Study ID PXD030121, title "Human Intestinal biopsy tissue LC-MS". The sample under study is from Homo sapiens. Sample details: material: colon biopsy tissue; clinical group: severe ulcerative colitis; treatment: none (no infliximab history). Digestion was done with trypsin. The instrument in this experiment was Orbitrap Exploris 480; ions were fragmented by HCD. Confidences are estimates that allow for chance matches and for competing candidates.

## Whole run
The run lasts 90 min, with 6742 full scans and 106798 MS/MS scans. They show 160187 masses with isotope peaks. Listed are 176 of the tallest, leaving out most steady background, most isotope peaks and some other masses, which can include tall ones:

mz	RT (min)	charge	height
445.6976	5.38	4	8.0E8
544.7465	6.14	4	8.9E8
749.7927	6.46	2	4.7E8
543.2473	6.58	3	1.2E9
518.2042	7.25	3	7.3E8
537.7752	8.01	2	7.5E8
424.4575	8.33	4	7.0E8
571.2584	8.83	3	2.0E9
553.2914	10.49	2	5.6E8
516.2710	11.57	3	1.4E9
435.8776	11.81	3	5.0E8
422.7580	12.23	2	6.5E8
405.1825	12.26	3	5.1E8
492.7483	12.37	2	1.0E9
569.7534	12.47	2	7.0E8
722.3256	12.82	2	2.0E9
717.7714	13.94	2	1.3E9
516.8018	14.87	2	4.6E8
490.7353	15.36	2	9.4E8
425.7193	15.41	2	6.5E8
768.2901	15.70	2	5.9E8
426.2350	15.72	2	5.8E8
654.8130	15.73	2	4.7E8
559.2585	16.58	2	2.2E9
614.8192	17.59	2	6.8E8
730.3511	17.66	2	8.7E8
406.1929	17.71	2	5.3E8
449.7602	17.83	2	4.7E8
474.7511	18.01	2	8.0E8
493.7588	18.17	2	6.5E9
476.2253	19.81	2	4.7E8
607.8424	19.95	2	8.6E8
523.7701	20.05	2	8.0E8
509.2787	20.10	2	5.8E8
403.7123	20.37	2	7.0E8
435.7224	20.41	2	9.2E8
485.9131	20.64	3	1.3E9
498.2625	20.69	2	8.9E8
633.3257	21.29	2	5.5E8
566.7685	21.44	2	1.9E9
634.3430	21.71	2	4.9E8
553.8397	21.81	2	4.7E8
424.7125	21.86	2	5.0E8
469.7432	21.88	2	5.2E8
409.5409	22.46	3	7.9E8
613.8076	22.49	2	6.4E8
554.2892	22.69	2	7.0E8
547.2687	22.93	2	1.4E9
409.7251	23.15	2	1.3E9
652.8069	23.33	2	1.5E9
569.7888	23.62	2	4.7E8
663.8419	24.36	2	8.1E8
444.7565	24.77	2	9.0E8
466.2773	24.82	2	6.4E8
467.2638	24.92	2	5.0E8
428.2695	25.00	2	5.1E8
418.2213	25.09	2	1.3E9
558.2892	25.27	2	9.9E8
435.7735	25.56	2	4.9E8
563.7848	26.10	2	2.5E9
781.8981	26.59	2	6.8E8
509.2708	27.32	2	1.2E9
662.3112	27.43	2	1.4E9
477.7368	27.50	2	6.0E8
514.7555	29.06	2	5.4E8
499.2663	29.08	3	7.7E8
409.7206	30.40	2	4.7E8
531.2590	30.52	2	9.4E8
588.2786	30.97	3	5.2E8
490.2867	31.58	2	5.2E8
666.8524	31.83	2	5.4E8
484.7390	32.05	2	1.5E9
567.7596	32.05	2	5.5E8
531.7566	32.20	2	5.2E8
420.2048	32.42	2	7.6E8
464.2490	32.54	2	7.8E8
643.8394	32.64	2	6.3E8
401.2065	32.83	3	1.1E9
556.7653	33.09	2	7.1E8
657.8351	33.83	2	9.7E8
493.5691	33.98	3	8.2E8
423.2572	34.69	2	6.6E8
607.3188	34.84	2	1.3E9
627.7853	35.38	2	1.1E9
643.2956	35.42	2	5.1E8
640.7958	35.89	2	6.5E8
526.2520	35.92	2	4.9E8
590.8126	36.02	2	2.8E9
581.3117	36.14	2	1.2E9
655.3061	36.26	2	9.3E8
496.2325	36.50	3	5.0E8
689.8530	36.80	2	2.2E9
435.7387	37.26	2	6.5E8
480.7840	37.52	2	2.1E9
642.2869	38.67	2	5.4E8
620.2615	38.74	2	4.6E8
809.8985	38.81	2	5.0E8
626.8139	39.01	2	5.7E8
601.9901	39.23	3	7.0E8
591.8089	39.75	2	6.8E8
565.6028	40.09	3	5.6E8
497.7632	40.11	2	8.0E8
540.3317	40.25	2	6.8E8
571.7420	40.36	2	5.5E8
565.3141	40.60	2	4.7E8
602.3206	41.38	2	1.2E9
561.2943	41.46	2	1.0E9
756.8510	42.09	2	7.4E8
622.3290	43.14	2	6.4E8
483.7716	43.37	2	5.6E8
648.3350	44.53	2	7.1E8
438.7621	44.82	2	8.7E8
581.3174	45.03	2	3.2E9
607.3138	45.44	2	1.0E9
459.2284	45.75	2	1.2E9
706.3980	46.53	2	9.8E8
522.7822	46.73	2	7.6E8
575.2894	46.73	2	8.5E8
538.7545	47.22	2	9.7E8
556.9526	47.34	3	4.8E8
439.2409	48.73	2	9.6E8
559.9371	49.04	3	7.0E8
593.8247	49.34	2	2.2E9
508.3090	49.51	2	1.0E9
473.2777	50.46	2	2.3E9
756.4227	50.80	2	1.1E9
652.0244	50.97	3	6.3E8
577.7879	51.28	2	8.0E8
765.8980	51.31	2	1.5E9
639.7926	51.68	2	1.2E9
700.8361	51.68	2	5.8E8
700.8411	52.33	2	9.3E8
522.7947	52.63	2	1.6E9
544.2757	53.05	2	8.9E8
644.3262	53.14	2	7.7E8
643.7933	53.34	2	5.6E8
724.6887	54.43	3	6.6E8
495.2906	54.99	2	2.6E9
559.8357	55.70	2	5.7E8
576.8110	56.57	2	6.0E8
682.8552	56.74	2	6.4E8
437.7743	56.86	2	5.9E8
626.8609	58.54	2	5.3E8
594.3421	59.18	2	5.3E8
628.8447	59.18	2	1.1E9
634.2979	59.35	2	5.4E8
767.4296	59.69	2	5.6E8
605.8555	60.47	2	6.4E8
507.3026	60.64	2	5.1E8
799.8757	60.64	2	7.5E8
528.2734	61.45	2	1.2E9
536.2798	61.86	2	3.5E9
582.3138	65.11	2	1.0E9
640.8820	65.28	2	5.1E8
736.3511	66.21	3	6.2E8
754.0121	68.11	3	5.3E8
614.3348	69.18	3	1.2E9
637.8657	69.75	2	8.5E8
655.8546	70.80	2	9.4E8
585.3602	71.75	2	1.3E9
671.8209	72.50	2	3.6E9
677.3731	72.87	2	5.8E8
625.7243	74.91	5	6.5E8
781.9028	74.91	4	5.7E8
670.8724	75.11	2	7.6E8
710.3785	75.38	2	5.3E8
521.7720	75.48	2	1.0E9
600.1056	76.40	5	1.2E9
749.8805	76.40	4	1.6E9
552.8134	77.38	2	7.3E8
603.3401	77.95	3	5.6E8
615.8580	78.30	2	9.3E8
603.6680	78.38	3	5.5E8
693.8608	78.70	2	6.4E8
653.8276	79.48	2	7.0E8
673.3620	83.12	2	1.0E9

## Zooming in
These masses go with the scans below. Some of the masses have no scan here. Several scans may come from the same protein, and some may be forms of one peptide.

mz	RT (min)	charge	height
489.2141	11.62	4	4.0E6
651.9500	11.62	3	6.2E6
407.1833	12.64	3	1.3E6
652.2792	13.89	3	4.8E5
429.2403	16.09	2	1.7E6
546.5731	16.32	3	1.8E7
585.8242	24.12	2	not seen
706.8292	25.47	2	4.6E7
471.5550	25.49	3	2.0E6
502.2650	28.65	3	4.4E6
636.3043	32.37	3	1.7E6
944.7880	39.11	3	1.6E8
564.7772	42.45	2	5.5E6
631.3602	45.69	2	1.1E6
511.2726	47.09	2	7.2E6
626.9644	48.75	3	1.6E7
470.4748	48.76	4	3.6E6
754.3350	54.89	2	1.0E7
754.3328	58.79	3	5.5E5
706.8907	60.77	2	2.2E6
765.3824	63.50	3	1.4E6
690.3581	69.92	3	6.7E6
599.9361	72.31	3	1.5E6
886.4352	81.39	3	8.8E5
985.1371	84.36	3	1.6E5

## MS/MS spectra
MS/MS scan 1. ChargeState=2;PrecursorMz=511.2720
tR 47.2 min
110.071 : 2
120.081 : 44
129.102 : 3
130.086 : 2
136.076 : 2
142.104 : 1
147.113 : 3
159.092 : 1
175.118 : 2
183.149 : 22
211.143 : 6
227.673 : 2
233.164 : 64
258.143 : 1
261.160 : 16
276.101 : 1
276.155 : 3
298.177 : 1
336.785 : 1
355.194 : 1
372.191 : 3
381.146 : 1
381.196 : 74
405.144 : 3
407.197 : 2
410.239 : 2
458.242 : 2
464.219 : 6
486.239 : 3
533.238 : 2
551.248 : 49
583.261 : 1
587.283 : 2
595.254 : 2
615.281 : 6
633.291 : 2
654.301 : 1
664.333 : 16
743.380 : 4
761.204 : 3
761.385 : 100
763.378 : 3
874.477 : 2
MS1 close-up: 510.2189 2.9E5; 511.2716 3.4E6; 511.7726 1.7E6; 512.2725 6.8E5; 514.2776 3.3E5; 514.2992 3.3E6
Peak annotations: y1 147.113, y2 276.155, y3 407.197, y4 464.219, y5 551.248, y6 664.333, y7 761.385, y7²⁺ 381.196, y8 874.477, b2 261.160, y1-H2O 129.102, y1-NH3 130.086, y2-H2O 258.143, y5-H2O 533.238, y7-H2O 743.380, y7-H2O²⁺ 372.191, a2 233.164, LP-CO internal 183.149, LP internal 211.143, SGM internal 276.101, PIS internal 298.177, PISG internal 355.194, SGME internal 405.144, PISGM internal 486.239, PISGME internal 615.281, imm. F 120.081
Peptide call: FLPISGMEK - 99%

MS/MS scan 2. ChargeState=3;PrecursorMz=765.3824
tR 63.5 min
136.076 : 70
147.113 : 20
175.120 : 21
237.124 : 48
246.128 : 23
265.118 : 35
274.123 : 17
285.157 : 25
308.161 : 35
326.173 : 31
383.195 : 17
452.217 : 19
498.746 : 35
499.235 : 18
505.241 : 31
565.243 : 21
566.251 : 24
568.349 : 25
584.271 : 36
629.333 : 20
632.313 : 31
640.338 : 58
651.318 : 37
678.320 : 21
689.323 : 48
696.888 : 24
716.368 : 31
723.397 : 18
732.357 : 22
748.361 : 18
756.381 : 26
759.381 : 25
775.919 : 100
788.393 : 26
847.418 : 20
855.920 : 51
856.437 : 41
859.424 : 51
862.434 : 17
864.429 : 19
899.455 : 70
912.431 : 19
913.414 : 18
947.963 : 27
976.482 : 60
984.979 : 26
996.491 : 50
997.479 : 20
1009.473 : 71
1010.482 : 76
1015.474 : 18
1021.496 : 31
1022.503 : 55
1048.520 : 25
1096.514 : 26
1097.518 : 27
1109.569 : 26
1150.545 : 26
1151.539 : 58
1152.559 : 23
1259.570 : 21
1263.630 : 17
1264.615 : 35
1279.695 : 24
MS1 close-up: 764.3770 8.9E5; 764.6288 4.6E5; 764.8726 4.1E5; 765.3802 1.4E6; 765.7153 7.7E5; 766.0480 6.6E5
Peak annotations: y1 147.113, y6 689.323, y7 788.393, y8 859.424, y9 996.491, y9²⁺ 498.746, y10 1109.569, y12 1279.695, y12²⁺ 640.338, y13²⁺ 696.888, y15²⁺ 775.919, y16²⁺ 855.920, y17²⁺ 899.455, y19²⁺ 984.979, b3 326.173, b4 383.195, b6 584.271, y16-NH3²⁺ 847.418, y18-NH3²⁺ 947.963, y19-NH3²⁺ 976.482, b3-H2O 308.161, b6-H2O 566.251, precursor-H2O³⁺ 759.381, IGN internal 285.157
Peptide call: (pyro)-QTIGNSC(cam)GTIGLIHAVANNQDK - 99%

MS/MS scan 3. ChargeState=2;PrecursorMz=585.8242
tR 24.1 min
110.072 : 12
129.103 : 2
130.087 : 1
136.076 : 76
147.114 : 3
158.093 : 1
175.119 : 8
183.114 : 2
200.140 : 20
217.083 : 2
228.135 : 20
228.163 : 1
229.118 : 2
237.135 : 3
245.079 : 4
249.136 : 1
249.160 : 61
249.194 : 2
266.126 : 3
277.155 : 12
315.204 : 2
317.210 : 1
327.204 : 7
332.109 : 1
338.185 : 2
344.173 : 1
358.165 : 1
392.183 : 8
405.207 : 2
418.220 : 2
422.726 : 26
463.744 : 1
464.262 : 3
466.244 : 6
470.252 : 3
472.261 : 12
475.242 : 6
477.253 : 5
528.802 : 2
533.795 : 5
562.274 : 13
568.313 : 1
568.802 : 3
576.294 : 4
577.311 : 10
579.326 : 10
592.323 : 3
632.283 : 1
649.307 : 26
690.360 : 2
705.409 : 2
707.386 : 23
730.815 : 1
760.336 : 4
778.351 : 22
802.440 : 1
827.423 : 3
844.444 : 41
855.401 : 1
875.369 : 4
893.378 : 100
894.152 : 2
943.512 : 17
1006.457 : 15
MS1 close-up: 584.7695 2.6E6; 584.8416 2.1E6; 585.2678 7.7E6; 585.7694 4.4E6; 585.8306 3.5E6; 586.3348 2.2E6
Peak annotations: y1 175.119, y2 338.185, y3 466.244, y4 579.326, y5 707.386, y6 844.444, y6²⁺ 422.726, y7 943.512, y7²⁺ 472.261, y8²⁺ 528.802, b2 228.135, b3 327.204, b4 464.262, b5 592.323, b6 705.409, y1-NH3 158.093, y5-NH3 690.360, y6-NH3 827.423, y7-NH3²⁺ 463.744, a2 200.140, precursor-NH3²⁺ 577.311, VH internal 237.135, HQ internal 266.126, imm. H 110.072, imm. Y 136.076
Peptide call: NLVHQIQYR - 99%

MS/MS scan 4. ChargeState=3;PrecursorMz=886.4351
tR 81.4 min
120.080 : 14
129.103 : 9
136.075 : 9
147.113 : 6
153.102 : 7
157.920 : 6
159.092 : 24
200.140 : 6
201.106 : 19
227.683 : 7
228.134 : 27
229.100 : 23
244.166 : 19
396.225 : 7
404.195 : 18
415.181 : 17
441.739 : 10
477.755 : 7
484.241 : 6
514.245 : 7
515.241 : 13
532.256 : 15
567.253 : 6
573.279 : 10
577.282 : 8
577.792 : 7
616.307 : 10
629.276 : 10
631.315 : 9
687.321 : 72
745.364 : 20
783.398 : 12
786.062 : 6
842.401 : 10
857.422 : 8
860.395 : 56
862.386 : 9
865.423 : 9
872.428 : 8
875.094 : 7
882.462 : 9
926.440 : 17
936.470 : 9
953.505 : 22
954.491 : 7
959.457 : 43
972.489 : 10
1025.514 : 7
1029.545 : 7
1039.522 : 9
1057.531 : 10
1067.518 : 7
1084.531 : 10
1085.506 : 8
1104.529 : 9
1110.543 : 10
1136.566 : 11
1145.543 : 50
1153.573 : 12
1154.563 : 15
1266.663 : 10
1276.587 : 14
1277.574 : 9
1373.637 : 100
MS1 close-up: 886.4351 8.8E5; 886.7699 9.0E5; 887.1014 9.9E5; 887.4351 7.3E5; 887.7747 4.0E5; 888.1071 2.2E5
Peak annotations: no assignments
Peptide call: not identified

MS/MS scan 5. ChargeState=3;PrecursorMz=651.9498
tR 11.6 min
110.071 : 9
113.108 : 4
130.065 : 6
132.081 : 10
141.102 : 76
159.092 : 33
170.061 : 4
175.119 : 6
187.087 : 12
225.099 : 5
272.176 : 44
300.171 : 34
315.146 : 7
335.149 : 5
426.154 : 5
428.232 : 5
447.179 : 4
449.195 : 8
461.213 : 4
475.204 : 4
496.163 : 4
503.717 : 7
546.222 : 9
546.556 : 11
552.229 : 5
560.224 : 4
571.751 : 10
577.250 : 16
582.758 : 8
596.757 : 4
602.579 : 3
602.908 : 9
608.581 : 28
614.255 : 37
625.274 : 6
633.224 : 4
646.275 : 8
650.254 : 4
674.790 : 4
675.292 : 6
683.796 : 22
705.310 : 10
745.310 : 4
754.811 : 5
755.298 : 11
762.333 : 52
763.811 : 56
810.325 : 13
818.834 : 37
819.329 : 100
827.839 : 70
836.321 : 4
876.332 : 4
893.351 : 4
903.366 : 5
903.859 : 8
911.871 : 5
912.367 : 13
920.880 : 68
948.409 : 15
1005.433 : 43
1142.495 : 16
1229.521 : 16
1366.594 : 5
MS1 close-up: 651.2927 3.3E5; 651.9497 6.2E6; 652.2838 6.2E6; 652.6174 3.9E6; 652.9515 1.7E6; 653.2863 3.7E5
Peak annotations: y1 175.119, y2 335.149, y3 449.195, y3²⁺ 225.099, y4 577.250, y5 705.310, y6 762.333, y7 948.409, y8 1005.433, y9 1142.495, y9²⁺ 571.751, y10 1229.521, y11 1366.594, y11²⁺ 683.796, y12²⁺ 763.811, y13²⁺ 827.839, y13³⁺ 552.229, y14²⁺ 920.880, y14³⁺ 614.255, b2 300.171, b3 428.232, b7²⁺ 475.204, b8²⁺ 503.717, b9²⁺ 596.757, b10²⁺ 625.274, y4-NH3 560.224, y6-NH3 745.310, y11-H2O²⁺ 674.790, y11-NH3²⁺ 675.292, y12-H2O²⁺ 754.811, y12-NH3²⁺ 755.298, y13-H2O²⁺ 818.834, y13-NH3²⁺ 819.329, y14-H2O²⁺ 911.871, y14-NH3²⁺ 912.367, a2 272.176, precursor-NH3³⁺ 646.275, WQ internal 315.146, QC(cam)H internal 426.154, imm. H 110.071, imm. W 159.092
Peptide call: IWQC(cam)HSHGWGQQNC(cam)R - 99%

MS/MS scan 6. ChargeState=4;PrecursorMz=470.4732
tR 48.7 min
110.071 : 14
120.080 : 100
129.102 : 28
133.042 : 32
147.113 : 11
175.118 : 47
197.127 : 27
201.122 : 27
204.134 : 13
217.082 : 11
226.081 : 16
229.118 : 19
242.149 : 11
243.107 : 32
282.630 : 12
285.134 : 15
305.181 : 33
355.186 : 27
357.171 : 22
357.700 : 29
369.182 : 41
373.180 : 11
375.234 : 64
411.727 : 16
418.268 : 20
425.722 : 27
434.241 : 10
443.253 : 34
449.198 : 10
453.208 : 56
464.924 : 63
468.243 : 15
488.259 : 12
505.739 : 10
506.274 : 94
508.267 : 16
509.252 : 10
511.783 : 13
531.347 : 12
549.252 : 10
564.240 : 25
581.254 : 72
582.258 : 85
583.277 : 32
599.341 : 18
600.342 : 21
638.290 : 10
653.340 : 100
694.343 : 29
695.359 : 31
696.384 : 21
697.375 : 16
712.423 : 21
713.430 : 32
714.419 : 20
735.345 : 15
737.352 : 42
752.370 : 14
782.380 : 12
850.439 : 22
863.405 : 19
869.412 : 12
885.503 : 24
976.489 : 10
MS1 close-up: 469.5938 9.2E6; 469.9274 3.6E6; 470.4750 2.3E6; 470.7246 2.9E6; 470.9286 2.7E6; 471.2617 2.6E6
Peak annotations: y1 175.118, y3 375.234, y4 506.274, y5 653.340, y6 782.380, y7 869.412, b6 638.290, b7 737.352, b7²⁺ 369.182, b8 850.439, b8²⁺ 425.722, b9²⁺ 505.739, b10²⁺ 549.252, y4-H2O 488.259, b5-NH3 564.240, imm. H 110.071, imm. F 120.080, imm. C(cam) 133.042
Peptide call: HKEDAGVIC(cam)SEFMSLR - 99%

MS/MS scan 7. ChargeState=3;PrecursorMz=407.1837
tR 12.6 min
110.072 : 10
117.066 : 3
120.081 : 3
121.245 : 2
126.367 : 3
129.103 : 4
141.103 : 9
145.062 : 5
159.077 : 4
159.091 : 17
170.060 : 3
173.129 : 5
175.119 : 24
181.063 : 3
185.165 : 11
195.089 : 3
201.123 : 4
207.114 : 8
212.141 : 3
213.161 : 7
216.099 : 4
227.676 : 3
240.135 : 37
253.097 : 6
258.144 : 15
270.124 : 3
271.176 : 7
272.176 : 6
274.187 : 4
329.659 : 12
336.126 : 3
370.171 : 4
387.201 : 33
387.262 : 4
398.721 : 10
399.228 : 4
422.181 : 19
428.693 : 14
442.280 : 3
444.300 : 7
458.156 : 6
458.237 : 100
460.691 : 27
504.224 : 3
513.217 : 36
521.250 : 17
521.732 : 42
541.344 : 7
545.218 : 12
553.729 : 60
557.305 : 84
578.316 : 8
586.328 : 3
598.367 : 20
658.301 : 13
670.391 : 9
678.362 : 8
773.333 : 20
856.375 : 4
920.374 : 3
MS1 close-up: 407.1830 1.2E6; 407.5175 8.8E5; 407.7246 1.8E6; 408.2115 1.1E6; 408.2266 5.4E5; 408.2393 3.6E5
Peak annotations: y1 175.119, y3 422.181, y4 521.250, y5 658.301, y5²⁺ 329.659, y6 773.333, y7 920.374, y7²⁺ 460.691, y8²⁺ 553.729, y4-NH3 504.224, y7-CH4SO 856.375, y7-CH4SO²⁺ 428.693, y8-CH4SO²⁺ 521.732, y8-NH3²⁺ 545.218, a2 272.176, imm. H 110.072, imm. W 159.091
Peptide call: IWM(ox)DHVSC(cam)R - 99%
Looks chimeric with: GSLVAPDR, charge 2, m/z 407.72; its peaks: b2 145.062, b3 258.144, y3 387.201, y4 458.237, y5 557.305, y6 670.391

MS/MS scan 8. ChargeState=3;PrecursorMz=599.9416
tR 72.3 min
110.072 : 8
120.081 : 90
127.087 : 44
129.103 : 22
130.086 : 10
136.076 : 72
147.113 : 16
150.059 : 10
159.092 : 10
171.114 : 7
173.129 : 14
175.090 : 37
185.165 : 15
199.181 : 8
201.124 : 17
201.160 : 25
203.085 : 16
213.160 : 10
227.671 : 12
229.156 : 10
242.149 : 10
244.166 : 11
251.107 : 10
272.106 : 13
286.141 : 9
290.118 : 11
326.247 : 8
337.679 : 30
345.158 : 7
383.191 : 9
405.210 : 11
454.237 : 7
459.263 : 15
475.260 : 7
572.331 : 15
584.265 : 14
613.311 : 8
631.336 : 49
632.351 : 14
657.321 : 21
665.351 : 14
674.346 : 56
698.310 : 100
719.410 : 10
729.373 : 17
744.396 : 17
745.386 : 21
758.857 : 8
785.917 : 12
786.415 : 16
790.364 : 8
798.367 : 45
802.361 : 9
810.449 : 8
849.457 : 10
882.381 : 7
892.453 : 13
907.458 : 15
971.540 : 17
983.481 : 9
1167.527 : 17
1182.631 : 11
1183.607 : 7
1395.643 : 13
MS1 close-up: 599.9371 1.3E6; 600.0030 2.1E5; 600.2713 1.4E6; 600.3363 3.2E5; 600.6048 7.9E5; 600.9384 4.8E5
Peak annotations: y1 147.113, y2 244.166, y7 882.381, y9 1167.527, y9²⁺ 584.265, y11²⁺ 698.310, y13²⁺ 798.367, b2 203.085, b3 290.118, y1-H2O 129.103, y1-NH3 130.086, b3-H2O 272.106, a2 175.090, imm. W 159.092
Peptide call: AMSIPMWVDNVQC(cam)PK and a sodium ion in place of a proton (+21.982 Da), position not fixed by the fragments - 90%

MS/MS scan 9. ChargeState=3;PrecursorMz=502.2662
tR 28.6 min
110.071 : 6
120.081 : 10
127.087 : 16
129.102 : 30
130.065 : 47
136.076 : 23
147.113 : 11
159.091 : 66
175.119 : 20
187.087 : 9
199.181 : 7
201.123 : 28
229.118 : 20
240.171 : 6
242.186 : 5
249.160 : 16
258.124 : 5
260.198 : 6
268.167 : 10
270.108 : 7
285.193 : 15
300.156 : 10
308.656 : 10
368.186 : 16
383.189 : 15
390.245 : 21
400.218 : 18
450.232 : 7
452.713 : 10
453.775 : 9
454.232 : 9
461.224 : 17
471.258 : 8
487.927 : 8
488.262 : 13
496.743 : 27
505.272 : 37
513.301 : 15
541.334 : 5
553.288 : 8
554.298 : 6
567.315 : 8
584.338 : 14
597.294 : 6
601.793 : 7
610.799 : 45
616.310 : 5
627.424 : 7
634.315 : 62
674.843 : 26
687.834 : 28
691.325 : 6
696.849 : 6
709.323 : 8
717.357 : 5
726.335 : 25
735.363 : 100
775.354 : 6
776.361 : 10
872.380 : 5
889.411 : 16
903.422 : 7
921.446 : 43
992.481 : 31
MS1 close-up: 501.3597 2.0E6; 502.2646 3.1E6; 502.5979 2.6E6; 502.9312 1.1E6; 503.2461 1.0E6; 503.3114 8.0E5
Peak annotations: y1 175.119, y8 921.446, y8²⁺ 461.224, y9 992.481, y9²⁺ 496.743, y10²⁺ 553.288, b4 400.218, b5 513.301, b6 584.338, y8-H2O 903.422, y8-NH3²⁺ 452.713, b3-NH3 270.108, b4-NH3 383.189, b6-NH3 567.315
Peptide call: SAQILASALAEM(ox)QR - 90%

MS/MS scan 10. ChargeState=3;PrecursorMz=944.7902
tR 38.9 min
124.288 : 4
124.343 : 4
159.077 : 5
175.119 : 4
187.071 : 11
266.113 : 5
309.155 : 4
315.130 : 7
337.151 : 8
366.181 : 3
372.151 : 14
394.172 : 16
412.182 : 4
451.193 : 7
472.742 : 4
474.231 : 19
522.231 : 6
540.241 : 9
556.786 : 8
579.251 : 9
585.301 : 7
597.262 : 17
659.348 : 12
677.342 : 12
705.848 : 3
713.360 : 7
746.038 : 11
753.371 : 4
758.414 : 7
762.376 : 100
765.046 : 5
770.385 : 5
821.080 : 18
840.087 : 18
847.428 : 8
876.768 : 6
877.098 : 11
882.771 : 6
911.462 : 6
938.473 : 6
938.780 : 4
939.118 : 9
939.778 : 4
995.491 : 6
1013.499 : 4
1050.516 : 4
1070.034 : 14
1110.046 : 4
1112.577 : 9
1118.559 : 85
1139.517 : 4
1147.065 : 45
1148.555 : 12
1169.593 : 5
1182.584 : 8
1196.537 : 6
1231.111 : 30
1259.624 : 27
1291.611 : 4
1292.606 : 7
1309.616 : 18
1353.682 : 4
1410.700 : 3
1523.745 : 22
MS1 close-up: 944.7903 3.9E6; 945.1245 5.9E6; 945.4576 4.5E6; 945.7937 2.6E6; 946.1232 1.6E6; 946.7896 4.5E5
Peak annotations: y1 175.119, y13 1410.700, y13²⁺ 705.848, b12 1309.616, b14 1523.745, b14²⁺ 762.376, y12-NH3 1292.606, y18-NH3²⁺ 1013.499, b11-NH3²⁺ 597.262, b12-H2O 1291.611, b14-H2O²⁺ 753.371, precursor-H2O³⁺ 938.780, precursor-NH3³⁺ 939.118, LDH internal 366.181
Peptide call: M(ox)SAGQALDHPWVITMAAGSSM(ox)KNLQR - 35%; alternatively M(ox)SAGQALDHPWVITM(ox)AAGSSMKNLQR - 25%
Too few site-determining ions to place the modification firmly.

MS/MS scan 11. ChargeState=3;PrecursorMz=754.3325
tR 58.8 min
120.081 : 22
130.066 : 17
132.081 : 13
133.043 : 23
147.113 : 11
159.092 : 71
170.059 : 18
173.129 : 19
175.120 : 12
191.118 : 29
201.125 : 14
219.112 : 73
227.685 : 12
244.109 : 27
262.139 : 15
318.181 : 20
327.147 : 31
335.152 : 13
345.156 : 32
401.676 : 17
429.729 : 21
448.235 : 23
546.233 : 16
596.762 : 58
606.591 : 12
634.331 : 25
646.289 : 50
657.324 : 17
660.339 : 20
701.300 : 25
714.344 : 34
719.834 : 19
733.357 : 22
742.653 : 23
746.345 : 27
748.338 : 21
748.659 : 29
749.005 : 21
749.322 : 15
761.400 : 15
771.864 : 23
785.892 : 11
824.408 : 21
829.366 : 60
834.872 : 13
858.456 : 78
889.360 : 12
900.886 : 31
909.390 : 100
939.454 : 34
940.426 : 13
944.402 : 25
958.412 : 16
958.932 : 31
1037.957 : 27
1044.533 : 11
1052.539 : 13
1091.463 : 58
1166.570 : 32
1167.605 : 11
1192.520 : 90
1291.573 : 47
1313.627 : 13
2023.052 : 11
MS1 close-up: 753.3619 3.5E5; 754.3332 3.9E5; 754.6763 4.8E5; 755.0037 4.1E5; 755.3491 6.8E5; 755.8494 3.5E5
Peak annotations: y1 175.120, y2 335.152, y3 448.235, y5 634.331, y8 939.454, y9 1052.539, y10 1166.570, y11 1313.627, y11²⁺ 657.324, y12²⁺ 714.344, y13²⁺ 771.864, y14²⁺ 829.366, y15²⁺ 909.390, y16²⁺ 958.932, y18²⁺ 1037.957, b2 244.109, b3 345.156, y7-H2O 824.408, y15-NH3²⁺ 900.886, b3-H2O 327.147, precursor-H2O³⁺ 748.338, precursor-NH3³⁺ 748.659, TV-CO internal 173.129, TV internal 201.125, imm. F 120.081, imm. C(cam) 133.043, imm. W 159.092
Peptide call: WGTVC(cam)DDNFNID(-h2o)HASVIC(cam)R - 45%; alternatively WGTVC(cam)DDNFNIDHAS(-h2o)VIC(cam)R - 20%
Too few site-determining ions to place the modification firmly.

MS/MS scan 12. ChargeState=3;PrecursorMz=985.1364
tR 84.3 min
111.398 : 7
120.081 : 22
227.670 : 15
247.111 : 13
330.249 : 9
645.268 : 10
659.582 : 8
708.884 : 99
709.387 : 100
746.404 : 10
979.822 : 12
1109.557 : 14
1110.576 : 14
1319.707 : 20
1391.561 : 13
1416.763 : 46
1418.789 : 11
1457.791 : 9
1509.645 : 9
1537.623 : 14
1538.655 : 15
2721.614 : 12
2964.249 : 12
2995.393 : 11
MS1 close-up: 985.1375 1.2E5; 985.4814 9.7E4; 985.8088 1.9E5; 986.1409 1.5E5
Peak annotations: y6 746.404, y9 1109.557, y11 1319.707, y12 1416.763, y12²⁺ 708.884, b11²⁺ 645.268, b13 1537.623, a13 1509.645, imm. F 120.081, y12²⁺ 13C 709.387
Peptide call: DSNQFHATC(cam)LDTFPPISYLNAISWR - 60%

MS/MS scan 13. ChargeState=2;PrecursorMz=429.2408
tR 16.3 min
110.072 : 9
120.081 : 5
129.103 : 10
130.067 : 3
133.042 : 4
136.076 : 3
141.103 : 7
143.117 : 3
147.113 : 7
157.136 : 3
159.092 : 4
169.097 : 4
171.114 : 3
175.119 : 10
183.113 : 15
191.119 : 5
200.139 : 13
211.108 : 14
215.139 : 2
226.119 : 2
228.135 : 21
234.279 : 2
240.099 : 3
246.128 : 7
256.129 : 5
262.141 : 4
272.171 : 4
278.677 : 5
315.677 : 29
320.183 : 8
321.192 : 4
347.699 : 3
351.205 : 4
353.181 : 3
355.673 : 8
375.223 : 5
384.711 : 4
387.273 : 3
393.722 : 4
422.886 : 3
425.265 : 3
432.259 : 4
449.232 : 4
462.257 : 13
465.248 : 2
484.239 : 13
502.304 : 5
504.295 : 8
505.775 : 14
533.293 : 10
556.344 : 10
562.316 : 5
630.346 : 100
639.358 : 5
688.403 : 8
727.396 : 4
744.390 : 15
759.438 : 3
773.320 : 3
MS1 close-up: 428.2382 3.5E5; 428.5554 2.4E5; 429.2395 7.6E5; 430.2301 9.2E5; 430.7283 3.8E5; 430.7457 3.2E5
Peak annotations: y1 147.113, y2 262.141, y3 375.223, y4 462.257, y5 533.293, y6 630.346, y6²⁺ 315.677, y7 744.390, b2 228.135, y1-H2O 129.103, b2-NH3 211.108, b5-H2O 465.248, a2 200.139, PA-CO internal 141.103, PA internal 169.097, PAS internal 256.129, PASLD internal 484.239
Peptide call: INPASLDK - 99%

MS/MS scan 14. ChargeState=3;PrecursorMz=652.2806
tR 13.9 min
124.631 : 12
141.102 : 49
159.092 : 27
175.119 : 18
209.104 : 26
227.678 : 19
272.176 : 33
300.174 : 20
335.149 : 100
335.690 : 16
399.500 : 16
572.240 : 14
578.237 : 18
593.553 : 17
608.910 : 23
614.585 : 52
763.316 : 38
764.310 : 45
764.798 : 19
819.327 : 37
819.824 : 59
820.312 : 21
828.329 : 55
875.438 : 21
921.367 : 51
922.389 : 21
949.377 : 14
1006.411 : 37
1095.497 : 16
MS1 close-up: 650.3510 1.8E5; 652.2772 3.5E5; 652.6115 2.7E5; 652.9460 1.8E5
Against scan 5, this peptide measures about 0.99 Da heavier. Shared peaks include that scan's b2, y1 and y2. Shifted by that mass, divided by the ion's charge: scan 5's y4 to 578.237, y6 to 763.316, y9²⁺ to 572.240, y12²⁺ to 764.310, y13²⁺ to 828.329.
Peak annotations: y1 175.119, y2 335.149, y4 578.237, y6 763.316, y7 949.377, y9²⁺ 572.240, y12²⁺ 764.310, y13²⁺ 828.329, y14²⁺ 921.367, y14³⁺ 614.585, b2 300.174, b8 1006.411, y13-H2O²⁺ 819.327, y13-NH3²⁺ 819.824, a2 272.176, imm. W 159.092
Peptide call: IWQC(cam)HSHGWGQQN(deam)C(cam)R - 98%

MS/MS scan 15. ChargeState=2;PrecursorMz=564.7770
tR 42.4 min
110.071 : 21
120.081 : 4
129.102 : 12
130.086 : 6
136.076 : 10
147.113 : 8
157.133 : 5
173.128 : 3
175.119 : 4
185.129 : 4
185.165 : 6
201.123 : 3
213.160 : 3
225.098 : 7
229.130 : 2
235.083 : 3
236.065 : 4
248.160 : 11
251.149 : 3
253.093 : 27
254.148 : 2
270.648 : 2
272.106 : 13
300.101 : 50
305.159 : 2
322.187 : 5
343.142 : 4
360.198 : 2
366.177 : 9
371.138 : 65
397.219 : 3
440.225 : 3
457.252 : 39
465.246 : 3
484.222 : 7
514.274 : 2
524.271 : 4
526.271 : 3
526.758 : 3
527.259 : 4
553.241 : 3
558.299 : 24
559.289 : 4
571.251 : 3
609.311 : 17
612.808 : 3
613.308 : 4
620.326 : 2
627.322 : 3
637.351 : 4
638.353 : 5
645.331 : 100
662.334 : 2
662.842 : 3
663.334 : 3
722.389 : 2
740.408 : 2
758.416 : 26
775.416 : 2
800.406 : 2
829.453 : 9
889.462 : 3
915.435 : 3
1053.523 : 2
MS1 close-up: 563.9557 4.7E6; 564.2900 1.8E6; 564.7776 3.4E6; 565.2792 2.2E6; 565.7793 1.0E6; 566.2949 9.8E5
Peak annotations: y1 175.119, y4 360.198, y5 457.252, y6 558.299, y7 645.331, y8 758.416, y9 829.453, b3 300.101, b4 371.138, b5 484.222, b6 571.251, y2-NH3 229.130, y5-NH3 440.225, y6-H2O²⁺ 270.648, y7-H2O 627.322, y8-H2O 740.408, b6-H2O 553.241, a3 272.106, a4 343.142, AL-CO internal 157.133, LS-CO internal 173.128, AL internal 185.129, LS internal 201.123
Peptide call: C(pyrocam)GVALSTPGGAR - 70%

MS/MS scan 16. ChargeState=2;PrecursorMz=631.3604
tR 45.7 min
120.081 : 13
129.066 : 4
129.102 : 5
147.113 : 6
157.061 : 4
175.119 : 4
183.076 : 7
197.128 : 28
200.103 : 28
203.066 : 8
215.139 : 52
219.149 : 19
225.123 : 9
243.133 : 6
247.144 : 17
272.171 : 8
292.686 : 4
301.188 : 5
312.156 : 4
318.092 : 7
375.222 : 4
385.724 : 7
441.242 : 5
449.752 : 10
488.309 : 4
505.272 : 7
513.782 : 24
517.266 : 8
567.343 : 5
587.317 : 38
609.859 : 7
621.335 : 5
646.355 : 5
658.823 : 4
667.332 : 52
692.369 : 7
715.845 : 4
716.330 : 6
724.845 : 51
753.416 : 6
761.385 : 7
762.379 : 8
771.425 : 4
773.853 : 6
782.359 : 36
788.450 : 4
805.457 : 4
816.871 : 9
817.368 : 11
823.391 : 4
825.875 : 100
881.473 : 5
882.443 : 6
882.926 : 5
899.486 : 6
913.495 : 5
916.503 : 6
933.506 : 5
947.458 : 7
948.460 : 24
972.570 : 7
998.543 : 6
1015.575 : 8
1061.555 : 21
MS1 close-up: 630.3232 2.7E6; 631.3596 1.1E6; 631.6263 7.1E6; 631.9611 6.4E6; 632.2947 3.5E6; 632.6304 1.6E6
Peak annotations: y1 147.113, y3 375.222, y4 488.309, y6 788.450, y7 916.503, y8 1015.575, b2 247.144, y1-H2O 129.102, y6-NH3 771.425, y6-H2O²⁺ 385.724, y7-NH3 899.486, y7-H2O²⁺ 449.752, y8-NH3 998.543, a2 219.149, imm. F 120.081
Peptide call: VFVQK(carb)EILDK - 40%

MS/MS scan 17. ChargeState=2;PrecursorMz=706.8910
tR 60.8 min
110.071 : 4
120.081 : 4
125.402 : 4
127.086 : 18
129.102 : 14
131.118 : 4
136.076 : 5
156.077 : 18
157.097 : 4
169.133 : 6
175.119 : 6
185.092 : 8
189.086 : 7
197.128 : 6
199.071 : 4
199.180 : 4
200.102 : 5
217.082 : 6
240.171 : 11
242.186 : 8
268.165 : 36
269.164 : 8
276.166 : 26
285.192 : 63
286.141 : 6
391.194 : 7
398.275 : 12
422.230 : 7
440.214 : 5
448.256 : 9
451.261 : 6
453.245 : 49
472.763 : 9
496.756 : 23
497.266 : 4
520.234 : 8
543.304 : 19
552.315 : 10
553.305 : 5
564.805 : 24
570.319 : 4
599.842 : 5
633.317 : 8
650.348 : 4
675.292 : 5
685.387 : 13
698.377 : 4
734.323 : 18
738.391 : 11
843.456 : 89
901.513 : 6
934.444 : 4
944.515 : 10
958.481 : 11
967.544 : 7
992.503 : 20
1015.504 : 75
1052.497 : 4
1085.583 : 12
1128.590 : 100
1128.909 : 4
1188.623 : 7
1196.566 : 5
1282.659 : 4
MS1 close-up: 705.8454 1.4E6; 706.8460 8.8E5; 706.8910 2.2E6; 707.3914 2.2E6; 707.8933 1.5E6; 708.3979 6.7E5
Peak annotations: y1 175.119, y2 276.166, y3 391.194, y4 520.234, y5 633.317, y7 843.456, y7²⁺ 422.230, y8 958.481, y9 1015.504, y10 1128.590, y11²⁺ 650.348, b2 285.192, b3 398.275, b5 570.319, y11-NH3 1282.659, b2-NH3 268.165, b5-H2O 552.315, precursor-NH3²⁺ 698.377, DT-CO internal 189.086, DT-H2O internal 199.071, DT internal 217.082, IGD internal 286.141
Peptide call: IK(carb)IGDPLLEDTR - 85%

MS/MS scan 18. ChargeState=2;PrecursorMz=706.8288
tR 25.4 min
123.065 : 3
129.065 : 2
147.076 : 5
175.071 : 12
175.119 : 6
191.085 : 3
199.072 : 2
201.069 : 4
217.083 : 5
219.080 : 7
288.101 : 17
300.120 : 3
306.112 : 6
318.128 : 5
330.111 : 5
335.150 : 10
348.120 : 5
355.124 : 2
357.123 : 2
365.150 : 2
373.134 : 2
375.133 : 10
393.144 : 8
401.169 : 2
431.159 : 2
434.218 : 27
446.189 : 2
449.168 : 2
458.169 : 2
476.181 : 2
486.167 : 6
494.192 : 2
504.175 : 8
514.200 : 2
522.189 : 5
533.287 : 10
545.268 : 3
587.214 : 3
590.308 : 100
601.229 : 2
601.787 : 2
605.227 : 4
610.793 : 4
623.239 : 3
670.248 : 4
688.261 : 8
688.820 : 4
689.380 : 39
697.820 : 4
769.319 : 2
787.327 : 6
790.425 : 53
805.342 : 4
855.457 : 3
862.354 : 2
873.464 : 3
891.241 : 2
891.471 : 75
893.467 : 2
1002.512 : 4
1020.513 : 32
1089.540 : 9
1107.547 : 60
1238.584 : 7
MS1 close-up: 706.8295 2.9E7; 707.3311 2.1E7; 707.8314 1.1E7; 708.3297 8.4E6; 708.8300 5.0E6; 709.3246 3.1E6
Peak annotations: y1 175.119, y2 335.150, y3 434.218, y4 533.287, y5 590.308, y6 689.380, y7 790.425, y8 891.471, y9 1020.513, y10 1107.547, y11 1238.584, b2 175.071, b3 306.112, b4 393.144, b5 522.189, b6 623.239, y8-H2O 873.464, y9-H2O 1002.512, y10-H2O 1089.540, y10-H2O²⁺ 545.268, y11-H2O²⁺ 610.793, b3-H2O 288.101, b4-H2O 375.133, b5-H2O 504.175, b6-H2O 605.227, b8-H2O 805.342, b9-H2O 862.354, a2 147.076, a4 365.150, a5 494.192, precursor-H2O²⁺ 697.820, SM-CO internal 191.085, SE-H2O internal 199.072, SM-H2O internal 201.069, SE internal 217.083, SM internal 219.080, SET-H2O internal 300.120, SET internal 318.128, MSE-H2O internal 330.111, MSE internal 348.120, MSET internal 449.168
Peptide call: SSMSETTVGVVC(cam)R - 99%

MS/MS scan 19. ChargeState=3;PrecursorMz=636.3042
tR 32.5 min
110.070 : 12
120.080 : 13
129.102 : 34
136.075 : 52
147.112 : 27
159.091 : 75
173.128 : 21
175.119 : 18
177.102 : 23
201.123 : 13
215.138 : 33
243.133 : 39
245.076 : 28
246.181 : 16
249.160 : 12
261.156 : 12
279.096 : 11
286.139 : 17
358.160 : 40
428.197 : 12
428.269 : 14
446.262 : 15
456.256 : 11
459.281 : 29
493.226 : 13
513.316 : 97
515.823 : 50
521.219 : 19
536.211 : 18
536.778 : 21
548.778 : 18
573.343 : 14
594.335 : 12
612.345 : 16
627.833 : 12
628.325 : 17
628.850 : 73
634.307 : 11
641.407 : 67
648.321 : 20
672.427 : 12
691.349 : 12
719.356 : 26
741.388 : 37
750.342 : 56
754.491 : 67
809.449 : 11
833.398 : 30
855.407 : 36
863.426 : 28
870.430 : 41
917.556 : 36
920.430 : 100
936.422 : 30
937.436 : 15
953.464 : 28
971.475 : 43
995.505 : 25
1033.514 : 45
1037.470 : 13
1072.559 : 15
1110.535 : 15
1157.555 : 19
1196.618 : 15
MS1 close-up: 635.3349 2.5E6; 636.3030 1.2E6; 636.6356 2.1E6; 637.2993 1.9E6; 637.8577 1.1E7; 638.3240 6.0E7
Peak annotations: y1 147.112, y2 261.156, y4 536.211, y6 750.342, y7 936.422, y8 1037.470, b6 612.345, b7 741.388, b8 870.430, b9 971.475, b10 1157.555, y1-H2O 129.102, b6-H2O 594.335, b9-H2O 953.464, imm. W 159.091
Peptide call: RLASPSEETWITC(cam)DNK - 99%

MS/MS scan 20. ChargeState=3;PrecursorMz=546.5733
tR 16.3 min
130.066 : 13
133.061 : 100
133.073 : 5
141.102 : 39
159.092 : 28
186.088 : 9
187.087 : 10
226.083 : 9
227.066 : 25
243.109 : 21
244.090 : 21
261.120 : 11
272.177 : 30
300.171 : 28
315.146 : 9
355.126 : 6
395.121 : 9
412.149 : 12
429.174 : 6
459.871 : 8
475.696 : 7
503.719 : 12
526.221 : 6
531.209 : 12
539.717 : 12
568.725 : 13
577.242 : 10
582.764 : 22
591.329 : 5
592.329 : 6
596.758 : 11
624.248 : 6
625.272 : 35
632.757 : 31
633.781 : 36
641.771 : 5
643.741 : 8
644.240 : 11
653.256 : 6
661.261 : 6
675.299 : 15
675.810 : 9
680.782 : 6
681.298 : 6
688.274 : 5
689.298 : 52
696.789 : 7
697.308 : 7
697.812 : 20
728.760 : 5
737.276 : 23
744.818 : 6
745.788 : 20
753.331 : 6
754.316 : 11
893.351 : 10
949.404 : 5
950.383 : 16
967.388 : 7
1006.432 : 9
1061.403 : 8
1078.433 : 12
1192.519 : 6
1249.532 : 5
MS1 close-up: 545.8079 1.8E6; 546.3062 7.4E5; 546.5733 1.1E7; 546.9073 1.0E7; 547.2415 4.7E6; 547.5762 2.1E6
Compared with scan 5, this peptide measures about 316.13 Da lighter. Recurring here: scan 5's b2, b8²⁺, b9²⁺ and b10²⁺. Moved by the same mass: that scan's y3 to 133.061 (y1 here), y4 to 261.120 (y2 here), y8 to 689.298 (y6 here).
Peak annotations: y1 133.061, y2 261.120, y6 689.298, b2 300.171, b7 949.404, b8 1006.432, b8²⁺ 503.719, b9 1192.519, b9²⁺ 596.758, b10 1249.532, b10²⁺ 625.272, b12²⁺ 753.331, y2-H2O 243.109, y2-NH3 244.090, y4-NH3 429.174, y11-NH3²⁺ 661.261, b11-NH3²⁺ 680.782, b12-NH3²⁺ 744.818, a2 272.177, GQ internal 186.088, WQ internal 315.146, imm. W 159.092
Peptide call: IWQC(cam)HSHGWGQQN - 99%

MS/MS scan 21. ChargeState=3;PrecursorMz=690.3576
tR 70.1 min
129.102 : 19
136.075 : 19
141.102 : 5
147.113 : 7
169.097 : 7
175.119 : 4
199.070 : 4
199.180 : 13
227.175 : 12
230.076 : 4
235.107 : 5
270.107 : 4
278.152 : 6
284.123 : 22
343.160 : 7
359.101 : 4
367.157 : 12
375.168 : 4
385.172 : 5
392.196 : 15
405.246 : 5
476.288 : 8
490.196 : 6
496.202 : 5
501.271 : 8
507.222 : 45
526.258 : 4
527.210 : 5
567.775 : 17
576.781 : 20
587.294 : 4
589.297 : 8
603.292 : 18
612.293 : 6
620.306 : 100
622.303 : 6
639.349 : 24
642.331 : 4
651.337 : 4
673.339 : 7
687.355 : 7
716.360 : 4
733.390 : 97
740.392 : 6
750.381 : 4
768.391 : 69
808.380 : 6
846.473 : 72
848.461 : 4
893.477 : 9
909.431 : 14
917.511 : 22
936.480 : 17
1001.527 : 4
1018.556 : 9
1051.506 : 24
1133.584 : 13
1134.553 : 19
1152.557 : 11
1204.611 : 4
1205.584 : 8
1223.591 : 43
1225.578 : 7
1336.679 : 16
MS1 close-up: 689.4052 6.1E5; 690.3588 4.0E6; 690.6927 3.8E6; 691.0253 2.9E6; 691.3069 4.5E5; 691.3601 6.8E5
Peak annotations: no assignments
Peptide call: unknown

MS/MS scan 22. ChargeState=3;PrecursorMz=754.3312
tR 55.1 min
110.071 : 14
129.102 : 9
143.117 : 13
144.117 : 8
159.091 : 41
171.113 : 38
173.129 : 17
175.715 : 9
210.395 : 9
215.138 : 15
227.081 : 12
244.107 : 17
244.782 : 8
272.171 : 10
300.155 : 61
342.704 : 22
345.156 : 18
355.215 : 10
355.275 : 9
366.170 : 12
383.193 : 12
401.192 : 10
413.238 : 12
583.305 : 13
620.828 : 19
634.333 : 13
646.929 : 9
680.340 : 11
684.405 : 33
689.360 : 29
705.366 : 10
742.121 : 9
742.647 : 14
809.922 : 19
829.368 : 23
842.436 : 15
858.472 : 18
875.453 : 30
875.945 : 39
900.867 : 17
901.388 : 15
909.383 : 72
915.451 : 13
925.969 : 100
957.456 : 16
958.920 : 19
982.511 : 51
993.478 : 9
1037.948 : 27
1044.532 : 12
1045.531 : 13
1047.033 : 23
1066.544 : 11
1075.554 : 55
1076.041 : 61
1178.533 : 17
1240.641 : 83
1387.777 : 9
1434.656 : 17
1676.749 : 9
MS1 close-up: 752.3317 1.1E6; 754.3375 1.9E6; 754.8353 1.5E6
Peak annotations: y5 634.333, y6 705.366, y7 842.436, y8 957.456, y14²⁺ 829.368, y15²⁺ 909.383, y16²⁺ 958.920, y18²⁺ 1037.948, b2 244.107, b3 345.156, y15-NH3²⁺ 900.867, imm. H 110.071, imm. W 159.091
Peptide call: WGTVC(cam)D(-h2o)DNFNIDHASVIC(cam)R - 40%; alternatively WGTVC(cam)DD(-h2o)NFNIDHASVIC(cam)R - 40%
Too few site-determining ions to place the modification firmly.

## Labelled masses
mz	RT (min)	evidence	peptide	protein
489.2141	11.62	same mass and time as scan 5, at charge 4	IWQC(cam)HSHGWGQQNC(cam)R	CD163
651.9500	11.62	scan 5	IWQC(cam)HSHGWGQQNC(cam)R	CD163
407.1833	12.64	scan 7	IWM(ox)DHVSC(cam)R	CD163
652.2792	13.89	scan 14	IWQC(cam)HSHGWGQQN(deam)C(cam)R	CD163
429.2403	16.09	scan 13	INPASLDK	CD163
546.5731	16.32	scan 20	IWQC(cam)HSHGWGQQN	CD163
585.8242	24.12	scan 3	NLVHQIQYR	CD163
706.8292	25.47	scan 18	SSMSETTVGVVC(cam)R	CD163
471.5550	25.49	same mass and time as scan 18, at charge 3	SSMSETTVGVVC(cam)R	CD163
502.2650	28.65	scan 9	SAQILASALAEM(ox)QR	MMP15
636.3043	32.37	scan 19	RLASPSEETWITC(cam)DNK	CD163
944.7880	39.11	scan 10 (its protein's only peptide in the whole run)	M(ox)SAGQALDHPWVITMAAGSSM(ox)KNLQR (only a guess)	PSKH2, if the peptide is right (rests on one peptide)
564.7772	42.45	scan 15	C(pyrocam)GVALSTPGGAR (uncertain)	CD163, if the peptide is right
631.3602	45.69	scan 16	VFVQK(carb)EILDK (only a guess)	ALDH9A1, if the peptide is right
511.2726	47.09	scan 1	FLPISGMEK	CD163
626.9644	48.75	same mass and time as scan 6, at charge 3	HKEDAGVIC(cam)SEFMSLR	CD163
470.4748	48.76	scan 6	HKEDAGVIC(cam)SEFMSLR	CD163
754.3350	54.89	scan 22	WGTVC(cam)D(-h2o)DNFNIDHASVIC(cam)R (site uncertain)	CD163
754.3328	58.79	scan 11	WGTVC(cam)DDNFNID(-h2o)HASVIC(cam)R (only a guess)	CD163, if the peptide is right
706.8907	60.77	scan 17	IK(carb)IGDPLLEDTR	ALDH9A1
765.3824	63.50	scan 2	(pyro)-QTIGNSC(cam)GTIGLIHAVANNQDK	UCHL1
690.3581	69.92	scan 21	not assigned	-
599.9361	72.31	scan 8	AMSIPMWVDNVQC(cam)PK + a sodium ion in place of a proton (+21.982 Da) (site open)	CD163
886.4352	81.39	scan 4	not assigned	-
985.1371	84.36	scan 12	DSNQFHATC(cam)LDTFPPISYLNAISWR (uncertain)	MVD, if the peptide is right

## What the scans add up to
- Scans 1, 3, 5, 6, 7, 8, 13, 14, 18, 19, 20 and 22: 11 peptides of Scavenger receptor cysteine-rich type 1 protein M130 (CD163, Q86VB7). These scans cover residues 113-121, 180-198, 795-825, 853-865, 875-897, 913-928, 1089-1097 and 1134-1142 of its 1156 residues. Scans 11 and 15 may belong here too.